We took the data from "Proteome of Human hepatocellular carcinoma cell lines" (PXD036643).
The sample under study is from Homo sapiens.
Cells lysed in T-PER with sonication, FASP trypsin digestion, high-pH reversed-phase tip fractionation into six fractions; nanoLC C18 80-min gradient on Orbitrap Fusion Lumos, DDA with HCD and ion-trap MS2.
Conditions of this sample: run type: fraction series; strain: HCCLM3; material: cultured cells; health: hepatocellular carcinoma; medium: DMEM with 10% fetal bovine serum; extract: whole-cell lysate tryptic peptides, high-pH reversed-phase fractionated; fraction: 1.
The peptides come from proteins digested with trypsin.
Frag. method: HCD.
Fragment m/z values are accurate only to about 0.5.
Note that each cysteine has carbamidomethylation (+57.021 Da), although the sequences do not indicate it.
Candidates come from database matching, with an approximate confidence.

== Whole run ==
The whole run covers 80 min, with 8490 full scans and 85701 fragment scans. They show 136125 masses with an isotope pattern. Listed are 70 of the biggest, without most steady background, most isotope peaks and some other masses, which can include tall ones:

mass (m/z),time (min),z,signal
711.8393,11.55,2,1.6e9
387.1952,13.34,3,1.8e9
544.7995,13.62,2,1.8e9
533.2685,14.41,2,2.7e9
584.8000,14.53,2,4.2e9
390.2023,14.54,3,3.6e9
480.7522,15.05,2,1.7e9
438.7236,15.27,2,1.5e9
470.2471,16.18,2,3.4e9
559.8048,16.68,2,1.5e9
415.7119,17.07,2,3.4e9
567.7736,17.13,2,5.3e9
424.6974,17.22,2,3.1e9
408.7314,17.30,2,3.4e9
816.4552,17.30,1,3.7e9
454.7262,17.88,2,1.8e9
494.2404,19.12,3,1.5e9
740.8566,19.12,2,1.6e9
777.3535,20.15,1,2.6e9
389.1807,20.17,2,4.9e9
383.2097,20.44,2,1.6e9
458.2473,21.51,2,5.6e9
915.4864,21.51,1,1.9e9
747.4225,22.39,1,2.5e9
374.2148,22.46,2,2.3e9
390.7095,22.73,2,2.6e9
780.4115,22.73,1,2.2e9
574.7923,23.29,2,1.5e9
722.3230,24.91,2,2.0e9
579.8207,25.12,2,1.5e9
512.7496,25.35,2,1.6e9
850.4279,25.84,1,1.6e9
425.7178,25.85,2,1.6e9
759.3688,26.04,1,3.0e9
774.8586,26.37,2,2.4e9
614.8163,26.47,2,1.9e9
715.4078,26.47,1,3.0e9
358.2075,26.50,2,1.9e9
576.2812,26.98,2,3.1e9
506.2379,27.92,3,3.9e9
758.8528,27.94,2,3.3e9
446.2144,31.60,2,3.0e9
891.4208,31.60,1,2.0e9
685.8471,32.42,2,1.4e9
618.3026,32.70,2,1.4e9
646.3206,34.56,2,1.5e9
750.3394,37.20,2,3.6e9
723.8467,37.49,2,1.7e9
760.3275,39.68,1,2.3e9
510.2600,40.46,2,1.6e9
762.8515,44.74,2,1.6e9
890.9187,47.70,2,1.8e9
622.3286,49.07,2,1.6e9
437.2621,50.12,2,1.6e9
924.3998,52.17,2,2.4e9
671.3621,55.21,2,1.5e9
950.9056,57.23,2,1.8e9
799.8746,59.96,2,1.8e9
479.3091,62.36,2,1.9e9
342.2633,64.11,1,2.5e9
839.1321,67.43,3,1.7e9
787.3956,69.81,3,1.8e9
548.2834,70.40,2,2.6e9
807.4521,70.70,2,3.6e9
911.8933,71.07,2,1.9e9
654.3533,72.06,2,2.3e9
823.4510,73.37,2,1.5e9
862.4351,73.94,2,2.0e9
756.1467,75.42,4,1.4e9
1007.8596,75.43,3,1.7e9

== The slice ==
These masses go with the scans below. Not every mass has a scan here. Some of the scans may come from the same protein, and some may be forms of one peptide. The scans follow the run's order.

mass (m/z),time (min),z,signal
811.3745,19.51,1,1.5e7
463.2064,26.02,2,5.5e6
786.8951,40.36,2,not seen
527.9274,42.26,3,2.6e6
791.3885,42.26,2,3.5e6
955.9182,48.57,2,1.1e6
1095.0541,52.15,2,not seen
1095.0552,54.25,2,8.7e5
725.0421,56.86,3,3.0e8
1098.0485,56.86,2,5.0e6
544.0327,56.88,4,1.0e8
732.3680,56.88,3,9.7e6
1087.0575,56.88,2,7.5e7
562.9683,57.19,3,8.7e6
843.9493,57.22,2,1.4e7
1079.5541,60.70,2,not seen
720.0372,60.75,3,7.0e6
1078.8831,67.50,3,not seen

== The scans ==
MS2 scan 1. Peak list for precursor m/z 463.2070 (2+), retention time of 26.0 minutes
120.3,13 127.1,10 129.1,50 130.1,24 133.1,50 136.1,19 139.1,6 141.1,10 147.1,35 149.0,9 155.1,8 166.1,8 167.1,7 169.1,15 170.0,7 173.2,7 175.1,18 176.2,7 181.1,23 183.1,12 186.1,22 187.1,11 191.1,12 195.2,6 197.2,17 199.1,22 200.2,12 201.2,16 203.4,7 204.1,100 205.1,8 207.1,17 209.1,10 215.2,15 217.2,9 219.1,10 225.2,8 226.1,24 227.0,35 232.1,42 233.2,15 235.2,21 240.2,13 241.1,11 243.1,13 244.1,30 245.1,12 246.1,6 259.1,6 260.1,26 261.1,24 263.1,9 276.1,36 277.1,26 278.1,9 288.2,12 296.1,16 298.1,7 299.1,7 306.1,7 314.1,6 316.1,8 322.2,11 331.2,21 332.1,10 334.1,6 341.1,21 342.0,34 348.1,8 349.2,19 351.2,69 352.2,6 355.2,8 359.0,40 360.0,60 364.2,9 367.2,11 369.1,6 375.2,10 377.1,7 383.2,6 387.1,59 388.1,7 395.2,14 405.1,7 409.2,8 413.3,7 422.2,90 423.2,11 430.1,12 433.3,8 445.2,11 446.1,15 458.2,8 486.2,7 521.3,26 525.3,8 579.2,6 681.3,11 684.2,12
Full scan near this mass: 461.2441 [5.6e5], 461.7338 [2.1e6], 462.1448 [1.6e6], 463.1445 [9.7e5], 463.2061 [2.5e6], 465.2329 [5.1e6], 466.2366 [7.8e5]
Assignments: 129.1 y1-H2O | 147.1 y1 | 186.1 y2-H2O | 204.1 y2 | 217.2 a2 | 227.0 b2-H2O | 334.1 y3-NH3 | 351.2 y3 | 352.2 y3 isotope | 377.1 a3 | 387.1 b3-H2O | 388.1 b3-H2O isotope | 405.1 b3 | 422.2 y4 | 423.2 y4 isotope | 486.2 b4-H2O | 521.3 y5 | 681.3 y6
Interpretation: EDCVAFGK
How sure: 0.99

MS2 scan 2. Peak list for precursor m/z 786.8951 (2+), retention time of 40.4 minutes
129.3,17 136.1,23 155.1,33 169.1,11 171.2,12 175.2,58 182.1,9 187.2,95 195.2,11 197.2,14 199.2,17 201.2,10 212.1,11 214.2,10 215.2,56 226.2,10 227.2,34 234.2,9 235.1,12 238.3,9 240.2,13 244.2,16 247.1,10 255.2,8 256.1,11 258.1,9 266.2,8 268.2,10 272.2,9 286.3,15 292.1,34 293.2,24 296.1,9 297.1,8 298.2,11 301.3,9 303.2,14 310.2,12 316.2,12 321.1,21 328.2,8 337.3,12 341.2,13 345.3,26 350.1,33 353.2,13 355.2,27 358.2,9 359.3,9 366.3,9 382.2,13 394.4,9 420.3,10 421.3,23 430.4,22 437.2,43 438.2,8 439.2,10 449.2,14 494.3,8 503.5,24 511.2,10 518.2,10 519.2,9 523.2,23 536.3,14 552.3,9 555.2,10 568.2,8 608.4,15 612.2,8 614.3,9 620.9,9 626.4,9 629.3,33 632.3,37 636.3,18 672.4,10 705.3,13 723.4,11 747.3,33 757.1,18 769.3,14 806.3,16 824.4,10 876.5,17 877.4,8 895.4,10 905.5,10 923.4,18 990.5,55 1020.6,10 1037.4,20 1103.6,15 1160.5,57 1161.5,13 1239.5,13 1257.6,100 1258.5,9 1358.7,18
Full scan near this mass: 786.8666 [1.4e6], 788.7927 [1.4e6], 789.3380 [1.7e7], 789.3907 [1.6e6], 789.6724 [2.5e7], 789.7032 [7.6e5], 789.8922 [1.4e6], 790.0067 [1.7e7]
Assignments: 175.2 y1 | 187.2 a2 | 197.2 b2-H2O | 215.2 b2 | 298.2 b3-H2O | 303.2 y2 | 316.2 b3 | 552.3 y9 2+ | 629.3 y11 2+ | 632.3 y5 | 747.3 y6 | 876.5 y7 | 877.4 y7 isotope | 923.4 b9-H2O | 990.5 y8 | 1103.6 y9 | 1160.5 y10 | 1161.5 y10 isotope | 1257.6 y11 | 1258.5 y11 isotope | 1358.7 y12
Interpretation: TITPGLNEDESLQR
How sure: 0.99

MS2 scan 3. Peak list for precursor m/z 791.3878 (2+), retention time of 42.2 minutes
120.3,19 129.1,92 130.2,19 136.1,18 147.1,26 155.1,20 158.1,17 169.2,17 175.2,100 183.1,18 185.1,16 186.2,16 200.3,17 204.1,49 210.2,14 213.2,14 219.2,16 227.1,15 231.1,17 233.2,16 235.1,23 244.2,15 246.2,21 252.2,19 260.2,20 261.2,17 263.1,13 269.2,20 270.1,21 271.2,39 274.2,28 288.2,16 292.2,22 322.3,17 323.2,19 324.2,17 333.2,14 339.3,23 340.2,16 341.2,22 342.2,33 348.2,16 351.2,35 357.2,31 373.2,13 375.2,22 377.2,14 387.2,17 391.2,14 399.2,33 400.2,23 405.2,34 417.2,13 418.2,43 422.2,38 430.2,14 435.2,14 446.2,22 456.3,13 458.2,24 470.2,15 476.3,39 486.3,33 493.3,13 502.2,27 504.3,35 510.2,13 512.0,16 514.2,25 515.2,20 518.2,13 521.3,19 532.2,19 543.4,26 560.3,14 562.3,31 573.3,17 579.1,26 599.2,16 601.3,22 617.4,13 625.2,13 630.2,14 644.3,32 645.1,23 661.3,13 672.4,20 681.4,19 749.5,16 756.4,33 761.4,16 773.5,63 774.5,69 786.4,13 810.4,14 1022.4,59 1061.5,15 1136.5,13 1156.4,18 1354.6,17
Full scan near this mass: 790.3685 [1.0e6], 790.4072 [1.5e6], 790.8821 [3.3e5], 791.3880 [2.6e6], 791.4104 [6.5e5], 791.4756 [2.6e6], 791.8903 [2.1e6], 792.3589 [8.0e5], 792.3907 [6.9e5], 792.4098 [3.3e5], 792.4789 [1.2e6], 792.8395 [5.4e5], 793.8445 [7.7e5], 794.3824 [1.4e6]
Against scan 1, the neutral mass is about 656.36 Da heavier. Recurring here: scan 1's y1, y2, y3, y4, y5 and y6. Shifted by that mass: that scan's b3 to 1061.5 (b9 here).
Assignments: 129.1 y1-H2O | 147.1 y1 | 204.1 y2 | 210.2 b2-H2O | 351.2 y3 | 357.2 b3-H2O | 375.2 b3 | 399.2 y7 2+ | 405.2 y4-NH3 | 422.2 y4 | 446.2 b4 | 504.3 y5-NH3 | 521.3 y5 | 532.2 a5 | 543.4 b5-NH3 | 560.3 b5 | 681.4 y6 | 786.4 b7 | 1022.4 y9 | 1061.5 b9 | 1136.5 y10 | 1354.6 y12
Interpretation: KVFANPEDCVAFGK
How sure: 0.99

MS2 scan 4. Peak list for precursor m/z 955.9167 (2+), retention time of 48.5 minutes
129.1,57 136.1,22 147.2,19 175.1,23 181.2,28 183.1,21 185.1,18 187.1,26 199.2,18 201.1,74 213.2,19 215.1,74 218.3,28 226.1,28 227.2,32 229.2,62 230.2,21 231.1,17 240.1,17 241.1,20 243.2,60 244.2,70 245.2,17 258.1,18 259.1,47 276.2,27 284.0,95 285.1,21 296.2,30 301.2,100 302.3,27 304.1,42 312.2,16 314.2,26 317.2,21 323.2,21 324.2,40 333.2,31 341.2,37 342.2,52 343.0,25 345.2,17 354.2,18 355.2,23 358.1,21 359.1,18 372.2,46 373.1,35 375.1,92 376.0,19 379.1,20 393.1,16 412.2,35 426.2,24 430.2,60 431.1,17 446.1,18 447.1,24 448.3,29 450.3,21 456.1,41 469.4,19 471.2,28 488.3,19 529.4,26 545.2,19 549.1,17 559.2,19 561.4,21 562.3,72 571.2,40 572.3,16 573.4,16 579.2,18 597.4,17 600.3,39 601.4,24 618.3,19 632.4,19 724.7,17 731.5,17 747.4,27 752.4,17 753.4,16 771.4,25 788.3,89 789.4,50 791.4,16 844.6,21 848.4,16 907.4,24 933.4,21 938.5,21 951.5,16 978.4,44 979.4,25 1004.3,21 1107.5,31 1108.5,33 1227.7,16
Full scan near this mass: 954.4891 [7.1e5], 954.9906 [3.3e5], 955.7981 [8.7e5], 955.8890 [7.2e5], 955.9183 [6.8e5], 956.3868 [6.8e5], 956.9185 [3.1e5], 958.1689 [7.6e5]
Assignments: 129.1 y1-H2O | 136.1 Imm-Y | 147.2 y1 | 201.1 a2 | 218.3 y2 | 229.2 b2 | 314.2 a3 | 324.2 b3-H2O | 333.2 y3 | 342.2 b3 | 448.3 y4 | 471.2 b4 | 545.2 y5-NH3 | 562.3 y5 | 600.3 b5 | 788.3 y7 | 789.4 y7 isotope | 933.4 y8-H2O | 951.5 y8
Interpretation: EVLEEISCYPENN(deam)DAK
How sure: 0.65
Other possibilities: EVLEEISCYPEN(deam)NDAK, probability 0.30
Too few site-determining ions to place the modification firmly.

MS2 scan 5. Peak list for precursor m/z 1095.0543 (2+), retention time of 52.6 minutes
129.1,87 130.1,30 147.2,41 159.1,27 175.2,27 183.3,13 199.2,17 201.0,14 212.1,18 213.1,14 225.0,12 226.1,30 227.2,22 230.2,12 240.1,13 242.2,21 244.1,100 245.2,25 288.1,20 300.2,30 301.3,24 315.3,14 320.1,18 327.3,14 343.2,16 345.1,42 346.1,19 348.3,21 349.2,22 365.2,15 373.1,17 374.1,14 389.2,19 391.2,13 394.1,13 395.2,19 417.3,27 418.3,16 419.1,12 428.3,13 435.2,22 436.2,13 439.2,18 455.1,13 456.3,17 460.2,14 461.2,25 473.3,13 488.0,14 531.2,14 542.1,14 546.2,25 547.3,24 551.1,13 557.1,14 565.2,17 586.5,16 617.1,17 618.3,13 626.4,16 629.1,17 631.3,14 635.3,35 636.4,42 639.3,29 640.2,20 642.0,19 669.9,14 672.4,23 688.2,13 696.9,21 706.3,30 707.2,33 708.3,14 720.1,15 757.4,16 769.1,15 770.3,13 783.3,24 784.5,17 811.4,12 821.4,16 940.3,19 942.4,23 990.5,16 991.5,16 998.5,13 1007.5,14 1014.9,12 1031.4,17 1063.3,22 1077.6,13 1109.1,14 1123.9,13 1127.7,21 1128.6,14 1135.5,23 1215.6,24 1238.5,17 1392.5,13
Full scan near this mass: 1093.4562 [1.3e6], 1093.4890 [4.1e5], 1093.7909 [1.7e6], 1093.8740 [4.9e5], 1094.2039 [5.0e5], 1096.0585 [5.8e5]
Assignments: 129.1 y1-H2O | 147.2 y1 | 225.0 b2-NH3 | 226.1 y2-H2O | 242.2 b2 | 244.1 y2 | 345.1 y3 | 428.3 b4 | 473.3 y4 | 586.5 y5 | 688.2 b6-H2O | 706.3 b6 | 821.4 b7 | 990.5 y9 | 1127.7 y10 | 1128.6 y10 isotope | 1238.5 b11-H2O or y11-NH3
Interpretation: LKGEM(ox)MDLQHGSLFLQTPK
How sure: 0.50
Other possibilities: LKGEMM(ox)DLQHGSLFLQTPK, probability 0.50
Too few site-determining ions to place the modification firmly.

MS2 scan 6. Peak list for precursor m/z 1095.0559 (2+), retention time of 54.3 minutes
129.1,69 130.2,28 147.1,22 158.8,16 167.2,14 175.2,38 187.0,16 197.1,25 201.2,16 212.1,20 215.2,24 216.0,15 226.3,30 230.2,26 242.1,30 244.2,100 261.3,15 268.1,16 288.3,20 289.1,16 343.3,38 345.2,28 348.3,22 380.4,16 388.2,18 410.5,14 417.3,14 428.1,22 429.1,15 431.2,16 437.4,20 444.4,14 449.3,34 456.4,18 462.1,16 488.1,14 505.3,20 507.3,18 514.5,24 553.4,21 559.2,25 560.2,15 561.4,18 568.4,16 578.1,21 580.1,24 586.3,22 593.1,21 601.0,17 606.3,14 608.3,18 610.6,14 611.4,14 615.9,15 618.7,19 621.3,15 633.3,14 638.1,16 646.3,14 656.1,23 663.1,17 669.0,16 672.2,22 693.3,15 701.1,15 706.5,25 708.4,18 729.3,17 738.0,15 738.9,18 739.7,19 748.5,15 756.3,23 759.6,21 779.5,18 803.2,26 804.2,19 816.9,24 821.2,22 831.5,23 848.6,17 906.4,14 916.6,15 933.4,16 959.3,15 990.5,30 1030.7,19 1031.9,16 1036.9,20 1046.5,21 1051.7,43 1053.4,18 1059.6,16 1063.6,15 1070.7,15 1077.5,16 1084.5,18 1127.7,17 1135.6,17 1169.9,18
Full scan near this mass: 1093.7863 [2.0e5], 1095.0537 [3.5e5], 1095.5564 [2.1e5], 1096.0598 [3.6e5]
Assignments: 129.1 y1-H2O | 147.1 y1 | 226.3 y2-H2O | 242.1 b2 | 244.2 y2 | 345.2 y3 | 428.1 b4 | 559.2 b5 | 586.3 y5 | 803.2 b7-H2O | 821.2 b7 | 906.4 a8 | 933.4 y8 | 990.5 y9 | 1127.7 y10
Interpretation: LKGEMM(ox)DLQHGSLFLQTPK
How sure: 0.70
Other possibilities: LKGEM(ox)MDLQHGSLFLQTPK, probability 0.30
Too few site-determining ions to place the modification firmly.

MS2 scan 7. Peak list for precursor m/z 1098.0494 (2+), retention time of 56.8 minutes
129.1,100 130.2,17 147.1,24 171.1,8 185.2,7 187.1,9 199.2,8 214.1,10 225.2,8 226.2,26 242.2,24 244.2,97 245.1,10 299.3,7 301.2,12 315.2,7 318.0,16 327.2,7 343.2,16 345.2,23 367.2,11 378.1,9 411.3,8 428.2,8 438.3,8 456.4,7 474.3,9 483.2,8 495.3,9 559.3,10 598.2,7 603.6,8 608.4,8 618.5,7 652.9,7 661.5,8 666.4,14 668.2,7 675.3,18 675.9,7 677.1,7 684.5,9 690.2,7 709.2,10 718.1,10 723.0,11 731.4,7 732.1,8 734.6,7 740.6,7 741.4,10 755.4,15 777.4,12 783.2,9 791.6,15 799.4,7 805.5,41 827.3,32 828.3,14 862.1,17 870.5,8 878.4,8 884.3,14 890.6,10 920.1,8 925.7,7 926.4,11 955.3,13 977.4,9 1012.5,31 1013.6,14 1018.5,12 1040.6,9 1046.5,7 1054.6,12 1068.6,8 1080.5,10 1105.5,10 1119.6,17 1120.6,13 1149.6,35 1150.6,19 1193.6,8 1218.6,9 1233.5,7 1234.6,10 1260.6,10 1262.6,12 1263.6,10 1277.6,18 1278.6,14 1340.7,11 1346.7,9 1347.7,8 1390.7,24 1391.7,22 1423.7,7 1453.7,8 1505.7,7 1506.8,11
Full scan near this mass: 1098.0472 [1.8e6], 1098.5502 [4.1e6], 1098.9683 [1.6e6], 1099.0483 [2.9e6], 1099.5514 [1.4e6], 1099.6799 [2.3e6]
Assignments: 129.1 y1-H2O | 147.1 y1 | 214.1 a2 | 225.2 b2-NH3 | 226.2 y2-H2O | 242.2 b2 | 244.2 y2 | 299.3 b3 | 327.2 y3-H2O | 345.2 y3 | 411.3 b4-NH3 | 428.2 b4 | 456.4 y4-NH3 | 559.3 b5 | 690.2 b6 | 799.4 a7 | 805.5 b14 2+ | 827.3 b7 | 828.3 b7 isotope | 862.1 b15 2+ | 1068.6 b9 | 1234.6 a11 | 1262.6 b11 | 1263.6 b11 isotope | 1505.7 y13
Interpretation: LKGEMMDLQHGSLFLQTPK plus a sodium ion in place of a proton (+21.982 Da), site not determined
How sure: 0.90

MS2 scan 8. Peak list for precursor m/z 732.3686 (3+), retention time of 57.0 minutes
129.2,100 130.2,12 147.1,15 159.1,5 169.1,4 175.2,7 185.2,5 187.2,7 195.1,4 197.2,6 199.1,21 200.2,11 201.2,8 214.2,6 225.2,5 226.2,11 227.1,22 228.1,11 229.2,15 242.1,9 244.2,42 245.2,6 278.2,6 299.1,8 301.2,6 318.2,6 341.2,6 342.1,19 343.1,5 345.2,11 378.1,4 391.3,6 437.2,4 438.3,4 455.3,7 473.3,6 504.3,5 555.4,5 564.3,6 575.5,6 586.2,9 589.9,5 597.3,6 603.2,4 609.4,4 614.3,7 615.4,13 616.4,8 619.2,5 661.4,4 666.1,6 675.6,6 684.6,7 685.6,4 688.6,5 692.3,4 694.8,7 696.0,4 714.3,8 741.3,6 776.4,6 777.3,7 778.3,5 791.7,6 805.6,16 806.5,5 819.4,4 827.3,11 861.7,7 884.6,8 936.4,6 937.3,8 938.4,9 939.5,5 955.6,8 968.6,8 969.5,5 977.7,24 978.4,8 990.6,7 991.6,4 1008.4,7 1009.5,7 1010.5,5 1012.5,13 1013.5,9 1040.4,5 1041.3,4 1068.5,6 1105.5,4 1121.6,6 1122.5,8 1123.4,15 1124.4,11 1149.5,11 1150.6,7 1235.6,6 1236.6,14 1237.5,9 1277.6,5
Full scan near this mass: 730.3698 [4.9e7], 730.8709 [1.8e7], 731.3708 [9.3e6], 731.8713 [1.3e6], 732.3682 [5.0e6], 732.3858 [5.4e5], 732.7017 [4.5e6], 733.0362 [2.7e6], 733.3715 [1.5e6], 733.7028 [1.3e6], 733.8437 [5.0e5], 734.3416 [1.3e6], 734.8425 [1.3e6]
Same neutral mass as scan 7, in a different charge state and at about the same time. Recurring here: scan 7's b2, b3, b7, b9, b14 2+, y1, y2 and y3.
Assignments: 129.2 y1-H2O | 147.1 y1 | 214.2 a2 | 225.2 b2-NH3 | 226.2 y2-H2O | 227.1 y2-NH3 | 242.1 b2 | 244.2 y2 | 299.1 b3 | 345.2 y3 | 473.3 y4 | 564.3 y10 2+ | 586.2 y5 | 603.2 b10 2+ | 805.6 b14 2+ | 827.3 b7 | 884.6 y15 2+ | 977.7 y17 2+ | 990.6 y9 | 991.6 y9 isotope | 1068.5 b9
Interpretation: LKGEMMDLQHGSLFLQTPK and a sodium ion in place of a proton (+21.982 Da), position not fixed by the fragments
How sure: 0.90

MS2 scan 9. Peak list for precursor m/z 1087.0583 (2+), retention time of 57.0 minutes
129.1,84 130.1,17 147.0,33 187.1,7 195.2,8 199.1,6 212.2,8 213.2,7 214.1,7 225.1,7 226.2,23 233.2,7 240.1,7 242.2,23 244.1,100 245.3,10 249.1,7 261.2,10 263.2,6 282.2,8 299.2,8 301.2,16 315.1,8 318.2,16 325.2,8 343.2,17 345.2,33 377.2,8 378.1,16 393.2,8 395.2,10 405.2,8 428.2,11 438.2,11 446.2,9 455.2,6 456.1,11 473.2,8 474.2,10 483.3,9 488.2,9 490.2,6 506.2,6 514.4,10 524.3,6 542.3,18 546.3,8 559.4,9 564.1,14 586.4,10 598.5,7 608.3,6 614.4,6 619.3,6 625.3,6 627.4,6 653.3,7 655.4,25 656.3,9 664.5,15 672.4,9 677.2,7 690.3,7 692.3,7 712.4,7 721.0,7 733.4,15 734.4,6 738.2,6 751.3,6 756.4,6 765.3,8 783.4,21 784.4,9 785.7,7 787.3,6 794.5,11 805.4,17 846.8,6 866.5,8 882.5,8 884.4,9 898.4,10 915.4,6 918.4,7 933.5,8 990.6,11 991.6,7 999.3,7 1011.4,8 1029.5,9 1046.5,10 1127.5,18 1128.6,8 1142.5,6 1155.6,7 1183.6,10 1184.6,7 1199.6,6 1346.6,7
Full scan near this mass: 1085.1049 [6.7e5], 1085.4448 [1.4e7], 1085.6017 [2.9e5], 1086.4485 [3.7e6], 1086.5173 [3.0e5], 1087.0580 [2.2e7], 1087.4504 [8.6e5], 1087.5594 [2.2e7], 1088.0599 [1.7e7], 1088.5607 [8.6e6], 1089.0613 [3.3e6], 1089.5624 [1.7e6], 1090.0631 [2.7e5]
Relative to scan 8, the neutral mass is about 21.98 Da lighter. Recurring here: that scan's b2, b3, y1, y2, y3, y4, y5 and y9. Moved by the same mass, divided by the ion's charge: that scan's b7 to 805.4, b9 to 1046.5, b14 2+ to 794.5.
Assignments: 129.1 y1-H2O | 147.0 y1 | 225.1 b2-NH3 | 226.2 y2-H2O | 242.2 b2 | 244.1 y2 | 282.2 b3-NH3 | 299.2 b3 | 345.2 y3 | 428.2 b4 | 455.2 y4-H2O | 473.2 y4 | 542.3 b5-NH3 | 559.4 b5 | 586.4 y5 | 664.5 b12 2+ | 672.4 b6-H2O | 690.3 b6 | 733.4 y6 | 734.4 y6 isotope | 787.3 b7-H2O | 794.5 b14 2+ | 805.4 b7 | 918.4 b8 | 933.5 y8 | 990.6 y9 | 991.6 y9 isotope | 1029.5 b9-NH3 | 1046.5 b9 | 1127.5 y10 | 1128.6 y10 isotope | 1183.6 b10 | 1184.6 b10 isotope
Interpretation: LKGEMMDLQHGSLFLQTPK
How sure: 0.99

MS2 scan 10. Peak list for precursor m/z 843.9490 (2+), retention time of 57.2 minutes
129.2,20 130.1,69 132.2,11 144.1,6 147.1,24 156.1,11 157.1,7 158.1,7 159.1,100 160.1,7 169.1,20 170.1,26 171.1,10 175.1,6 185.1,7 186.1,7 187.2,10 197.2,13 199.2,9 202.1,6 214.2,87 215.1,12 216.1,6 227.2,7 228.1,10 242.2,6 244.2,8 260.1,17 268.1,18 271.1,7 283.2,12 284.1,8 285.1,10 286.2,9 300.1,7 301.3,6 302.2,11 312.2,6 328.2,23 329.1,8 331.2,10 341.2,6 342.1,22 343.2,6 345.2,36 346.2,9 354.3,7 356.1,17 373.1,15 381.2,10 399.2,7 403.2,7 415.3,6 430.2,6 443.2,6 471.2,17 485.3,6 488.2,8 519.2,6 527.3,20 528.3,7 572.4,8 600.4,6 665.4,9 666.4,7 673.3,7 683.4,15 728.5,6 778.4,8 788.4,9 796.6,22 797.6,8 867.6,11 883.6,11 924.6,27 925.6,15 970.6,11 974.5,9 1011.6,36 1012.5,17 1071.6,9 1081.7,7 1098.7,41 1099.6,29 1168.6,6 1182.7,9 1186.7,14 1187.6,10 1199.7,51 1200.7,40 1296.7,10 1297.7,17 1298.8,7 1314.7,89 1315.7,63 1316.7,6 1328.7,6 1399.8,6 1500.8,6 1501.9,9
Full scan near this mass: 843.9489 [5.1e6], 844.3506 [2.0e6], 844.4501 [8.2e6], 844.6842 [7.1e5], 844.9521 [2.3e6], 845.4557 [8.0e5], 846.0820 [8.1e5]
Assignments: 130.1 y1-NH3 | 147.1 y1 | 242.2 y2-H2O | 260.1 y2 | 331.2 y3 | 345.2 a2 | 373.1 b2 | 430.2 y4 | 471.2 b3-NH3 | 488.2 b3 | 527.3 y5 | 528.3 y5 isotope | 600.4 y12 2+ | 665.4 y6-H2O | 683.4 y6 | 796.6 y7 | 797.6 y7 isotope | 867.6 y8 | 924.6 y9 | 925.6 y9 isotope | 1011.6 y10 | 1012.5 y10 isotope | 1081.7 y11-NH3 | 1098.7 y11 | 1099.6 y11 isotope | 1182.7 y12-NH3 | 1199.7 y12 | 1200.7 y12 isotope | 1296.7 y13-H2O | 1297.7 y13-NH3 | 1298.8 y13-NH3 isotope | 1314.7 y13 | 1315.7 y13 isotope | 1328.7 a12 | 1399.8 a13 | 1500.8 y14
Interpretation: WWDTSSGALRPVALK
How sure: 0.99

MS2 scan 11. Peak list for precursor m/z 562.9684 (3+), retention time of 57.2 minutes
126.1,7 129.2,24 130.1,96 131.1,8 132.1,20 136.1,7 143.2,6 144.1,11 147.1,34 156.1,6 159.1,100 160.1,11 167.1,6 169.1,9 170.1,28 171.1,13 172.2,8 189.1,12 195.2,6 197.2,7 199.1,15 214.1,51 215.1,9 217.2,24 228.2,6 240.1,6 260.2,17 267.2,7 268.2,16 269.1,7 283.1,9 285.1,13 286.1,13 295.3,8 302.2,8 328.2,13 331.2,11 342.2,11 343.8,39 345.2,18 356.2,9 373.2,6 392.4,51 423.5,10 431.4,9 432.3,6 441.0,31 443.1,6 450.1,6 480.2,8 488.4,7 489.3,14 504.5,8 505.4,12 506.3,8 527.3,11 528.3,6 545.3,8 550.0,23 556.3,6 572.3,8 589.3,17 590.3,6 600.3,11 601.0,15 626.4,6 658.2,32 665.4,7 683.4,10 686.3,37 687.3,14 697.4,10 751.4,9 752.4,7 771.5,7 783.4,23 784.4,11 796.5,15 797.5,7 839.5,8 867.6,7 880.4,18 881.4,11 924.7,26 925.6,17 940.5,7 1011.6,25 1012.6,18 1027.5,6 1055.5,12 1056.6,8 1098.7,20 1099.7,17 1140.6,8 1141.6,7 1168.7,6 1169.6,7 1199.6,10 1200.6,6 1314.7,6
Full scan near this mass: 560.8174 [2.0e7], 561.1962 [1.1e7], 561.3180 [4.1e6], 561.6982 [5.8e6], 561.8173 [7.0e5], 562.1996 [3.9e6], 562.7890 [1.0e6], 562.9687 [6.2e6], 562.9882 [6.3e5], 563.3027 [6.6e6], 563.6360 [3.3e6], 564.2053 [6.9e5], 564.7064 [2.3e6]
Same neutral mass as scan 10, in a different charge state and at about the same time. Recurring here: that scan's y7, y8, y9, y10, y11, y12, y12 2+ and y13.
Assignments: 130.1 y1-NH3 | 147.1 y1 | 159.1 Imm-W | 260.2 y2 | 331.2 y3 | 345.2 a2 | 373.2 b2 | 527.3 y5 | 550.0 y11 2+ | 589.3 b4 | 590.3 b4 isotope | 600.3 y12 2+ | 658.2 y13 2+ | 665.4 y6-H2O | 683.4 y6 | 796.5 y7 | 797.5 y7 isotope | 867.6 y8 | 924.7 y9 | 925.6 y9 isotope | 1011.6 y10 | 1012.6 y10 isotope | 1098.7 y11 | 1099.7 y11 isotope | 1199.6 y12 | 1200.6 y12 isotope | 1314.7 y13
Interpretation: WWDTSSGALRPVALK
How sure: 0.99

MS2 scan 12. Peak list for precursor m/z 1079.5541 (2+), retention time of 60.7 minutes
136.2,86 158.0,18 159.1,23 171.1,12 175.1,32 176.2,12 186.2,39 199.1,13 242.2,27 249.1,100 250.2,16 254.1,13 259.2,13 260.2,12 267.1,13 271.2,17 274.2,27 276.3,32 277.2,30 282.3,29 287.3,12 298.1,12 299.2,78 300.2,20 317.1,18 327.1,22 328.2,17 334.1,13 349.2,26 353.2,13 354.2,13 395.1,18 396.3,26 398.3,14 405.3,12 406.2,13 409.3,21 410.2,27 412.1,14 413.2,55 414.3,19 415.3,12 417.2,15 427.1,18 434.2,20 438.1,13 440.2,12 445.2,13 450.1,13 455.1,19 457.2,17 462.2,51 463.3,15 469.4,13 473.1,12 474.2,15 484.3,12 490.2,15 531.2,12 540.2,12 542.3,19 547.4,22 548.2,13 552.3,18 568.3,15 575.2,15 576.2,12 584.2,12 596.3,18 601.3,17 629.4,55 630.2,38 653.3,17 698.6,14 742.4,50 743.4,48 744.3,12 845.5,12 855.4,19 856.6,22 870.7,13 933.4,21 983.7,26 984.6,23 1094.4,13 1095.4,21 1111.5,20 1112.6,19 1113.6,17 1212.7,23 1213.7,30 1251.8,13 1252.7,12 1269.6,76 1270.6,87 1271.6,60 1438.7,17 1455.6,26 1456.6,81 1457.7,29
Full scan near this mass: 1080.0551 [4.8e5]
Assignments: 159.1 Imm-W | 175.1 y1 | 249.1 a2 | 259.2 b2-H2O or y2-NH3 | 276.3 y2 | 277.2 b2 | 396.3 y3-NH3 | 405.3 b3 | 413.2 y3 | 414.3 y3 isotope | 434.2 a4 | 445.2 b4-NH3 | 462.2 b4 | 463.3 b4 isotope | 542.3 y4 | 547.4 a5 or y9-H2O 2+ | 629.4 y5 | 742.4 y6 | 855.4 y7 | 1111.5 y9 | 1212.7 y10 | 1269.6 y11 | 1438.7 y12-NH3 | 1455.6 y12
Interpretation: YIQGLQWGTQQILSEHTR
How sure: 0.99

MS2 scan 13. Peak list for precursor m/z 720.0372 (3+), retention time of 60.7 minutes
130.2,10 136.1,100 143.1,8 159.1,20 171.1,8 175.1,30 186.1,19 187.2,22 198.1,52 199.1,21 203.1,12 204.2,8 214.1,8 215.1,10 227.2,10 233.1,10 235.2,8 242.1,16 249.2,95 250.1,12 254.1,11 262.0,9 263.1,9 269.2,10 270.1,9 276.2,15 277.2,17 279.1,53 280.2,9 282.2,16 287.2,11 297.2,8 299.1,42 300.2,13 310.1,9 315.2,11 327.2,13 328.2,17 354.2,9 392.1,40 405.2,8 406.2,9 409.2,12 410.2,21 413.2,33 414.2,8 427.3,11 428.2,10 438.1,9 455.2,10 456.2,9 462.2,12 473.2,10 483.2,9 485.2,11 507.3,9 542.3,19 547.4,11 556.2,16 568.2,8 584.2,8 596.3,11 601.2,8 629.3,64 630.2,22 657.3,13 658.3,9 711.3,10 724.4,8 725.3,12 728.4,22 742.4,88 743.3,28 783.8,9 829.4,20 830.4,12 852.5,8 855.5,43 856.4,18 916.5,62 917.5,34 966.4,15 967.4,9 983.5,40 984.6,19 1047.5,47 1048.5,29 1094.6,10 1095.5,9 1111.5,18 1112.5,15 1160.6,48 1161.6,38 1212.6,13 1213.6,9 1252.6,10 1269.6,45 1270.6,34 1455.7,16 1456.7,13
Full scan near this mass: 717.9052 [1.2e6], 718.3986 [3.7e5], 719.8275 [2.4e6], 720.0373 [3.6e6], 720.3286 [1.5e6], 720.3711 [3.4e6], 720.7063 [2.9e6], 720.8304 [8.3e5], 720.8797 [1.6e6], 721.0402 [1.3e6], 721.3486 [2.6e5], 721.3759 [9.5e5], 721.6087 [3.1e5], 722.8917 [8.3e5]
The same neutral mass as scan 12, in a different charge state and at about the same time. The peaks in common include that scan's y4, y5, y6, y7, y9, y10, y11 and y12.
Assignments: 136.1 Imm-Y | 159.1 Imm-W | 175.1 y1 | 249.2 a2 | 276.2 y2 | 277.2 b2 | 315.2 y5 2+ | 405.2 b3 | 413.2 y3 | 414.2 y3 isotope | 462.2 b4 | 542.3 y4 | 556.2 y9 2+ | 629.3 y5 | 630.2 y5 isotope | 724.4 y6-H2O | 725.3 y6-NH3 | 728.4 y12 2+ | 742.4 y6 | 743.3 y6 isotope | 855.5 y7 | 856.4 y7 isotope | 983.5 y8 | 984.6 y8 isotope | 1047.5 b9 | 1048.5 b9 isotope | 1111.5 y9 | 1112.5 y9 isotope | 1212.6 y10 | 1213.6 y10 isotope | 1252.6 y11-NH3 | 1269.6 y11 | 1270.6 y11 isotope | 1455.7 y12 | 1456.7 y12 isotope
Interpretation: YIQGLQWGTQQILSEHTR
How sure: 0.99

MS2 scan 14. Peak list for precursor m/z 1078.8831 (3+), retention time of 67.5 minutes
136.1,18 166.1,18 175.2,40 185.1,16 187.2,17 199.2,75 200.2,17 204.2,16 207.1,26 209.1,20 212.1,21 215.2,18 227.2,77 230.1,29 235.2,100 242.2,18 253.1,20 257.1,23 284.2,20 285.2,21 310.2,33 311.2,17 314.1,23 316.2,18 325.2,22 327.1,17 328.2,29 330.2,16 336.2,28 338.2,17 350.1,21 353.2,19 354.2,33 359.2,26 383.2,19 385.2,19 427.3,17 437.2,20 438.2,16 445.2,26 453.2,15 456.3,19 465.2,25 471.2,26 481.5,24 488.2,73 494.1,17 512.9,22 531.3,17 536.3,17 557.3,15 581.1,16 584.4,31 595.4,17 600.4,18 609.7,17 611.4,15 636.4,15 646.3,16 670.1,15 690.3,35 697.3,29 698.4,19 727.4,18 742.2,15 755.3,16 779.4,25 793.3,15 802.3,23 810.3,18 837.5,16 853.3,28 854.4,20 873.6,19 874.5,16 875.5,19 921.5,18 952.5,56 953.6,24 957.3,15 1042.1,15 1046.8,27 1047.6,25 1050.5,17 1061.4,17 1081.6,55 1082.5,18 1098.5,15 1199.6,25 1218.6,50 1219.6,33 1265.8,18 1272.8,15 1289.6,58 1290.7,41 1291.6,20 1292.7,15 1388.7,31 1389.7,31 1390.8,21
Assignments: 136.1 Imm-Y | 175.2 y1 | 199.2 a2 | 209.1 b2-H2O | 227.2 b2 | 310.2 b3-H2O | 328.2 b3 | 359.2 y3 | 456.3 b4 | 471.2 y4-NH3 | 488.2 y4 | 536.3 b5-NH3 | 690.3 y6 | 802.3 y14 2+ | 837.5 b7 | 853.3 y7 | 952.5 y8 | 953.6 y8 isotope | 1081.6 y9 | 1082.5 y9 isotope | 1218.6 y10 | 1219.6 y10 isotope | 1265.8 b11 | 1272.8 y22 2+ or b22 2+ | 1289.6 y11 | 1290.7 y11 isotope | 1388.7 y12
Interpretation: ILTQPHFMALLQTHDVVAHEVYSDEALR as its M+1 isotope
How sure: 0.95

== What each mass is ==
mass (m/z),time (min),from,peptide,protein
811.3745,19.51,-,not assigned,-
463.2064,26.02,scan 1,EDCVAFGK,MGST1
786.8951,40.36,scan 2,TITPGLNEDESLQR,CASK
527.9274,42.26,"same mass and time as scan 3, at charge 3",KVFANPEDCVAFGK,MGST1
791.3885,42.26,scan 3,KVFANPEDCVAFGK,MGST1
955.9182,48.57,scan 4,EVLEEISCYPENN(deam)DAK (site uncertain),CASK
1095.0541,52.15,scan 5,LKGEM(ox)MDLQHGSLFLQTPK (site uncertain),LDHB
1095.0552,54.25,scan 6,LKGEMM(ox)DLQHGSLFLQTPK (site uncertain),LDHB
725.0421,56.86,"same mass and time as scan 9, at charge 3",LKGEMMDLQHGSLFLQTPK,LDHB
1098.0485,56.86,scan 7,LKGEMMDLQHGSLFLQTPK with a sodium ion in place of a proton (+21.982 Da); the site is not settled,LDHB
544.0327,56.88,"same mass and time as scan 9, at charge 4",LKGEMMDLQHGSLFLQTPK,LDHB
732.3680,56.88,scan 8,"LKGEMMDLQHGSLFLQTPK plus a sodium ion in place of a proton (+21.982 Da), site not determined",LDHB
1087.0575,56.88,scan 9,LKGEMMDLQHGSLFLQTPK,LDHB
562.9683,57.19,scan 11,WWDTSSGALRPVALK,NR0B1
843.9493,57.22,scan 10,WWDTSSGALRPVALK,NR0B1
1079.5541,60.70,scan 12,YIQGLQWGTQQILSEHTR,NR0B1
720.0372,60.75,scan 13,YIQGLQWGTQQILSEHTR,NR0B1
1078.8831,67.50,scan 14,ILTQPHFMALLQTHDVVAHEVYSDEALR as its M+1 isotope,CASK

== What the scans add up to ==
- Scans 1 and 3: 2 peptides of Microsomal glutathione S-transferase 1 (MGST1, P10620). These scans cover residues 42-55 of its 155 residues.
- Scans 2, 4 and 14: 3 peptides of Peripheral plasma membrane protein CASK (CASK, O14936). These scans cover residues 411-426, 431-458 and 861-874 of its 926 residues.
- Scans 10, 11, 12 and 13: 2 peptides of Nuclear receptor subfamily 0 group B member 1 (NR0B1, P51843). These scans cover residues 235-249 and 399-416 of its 470 residues.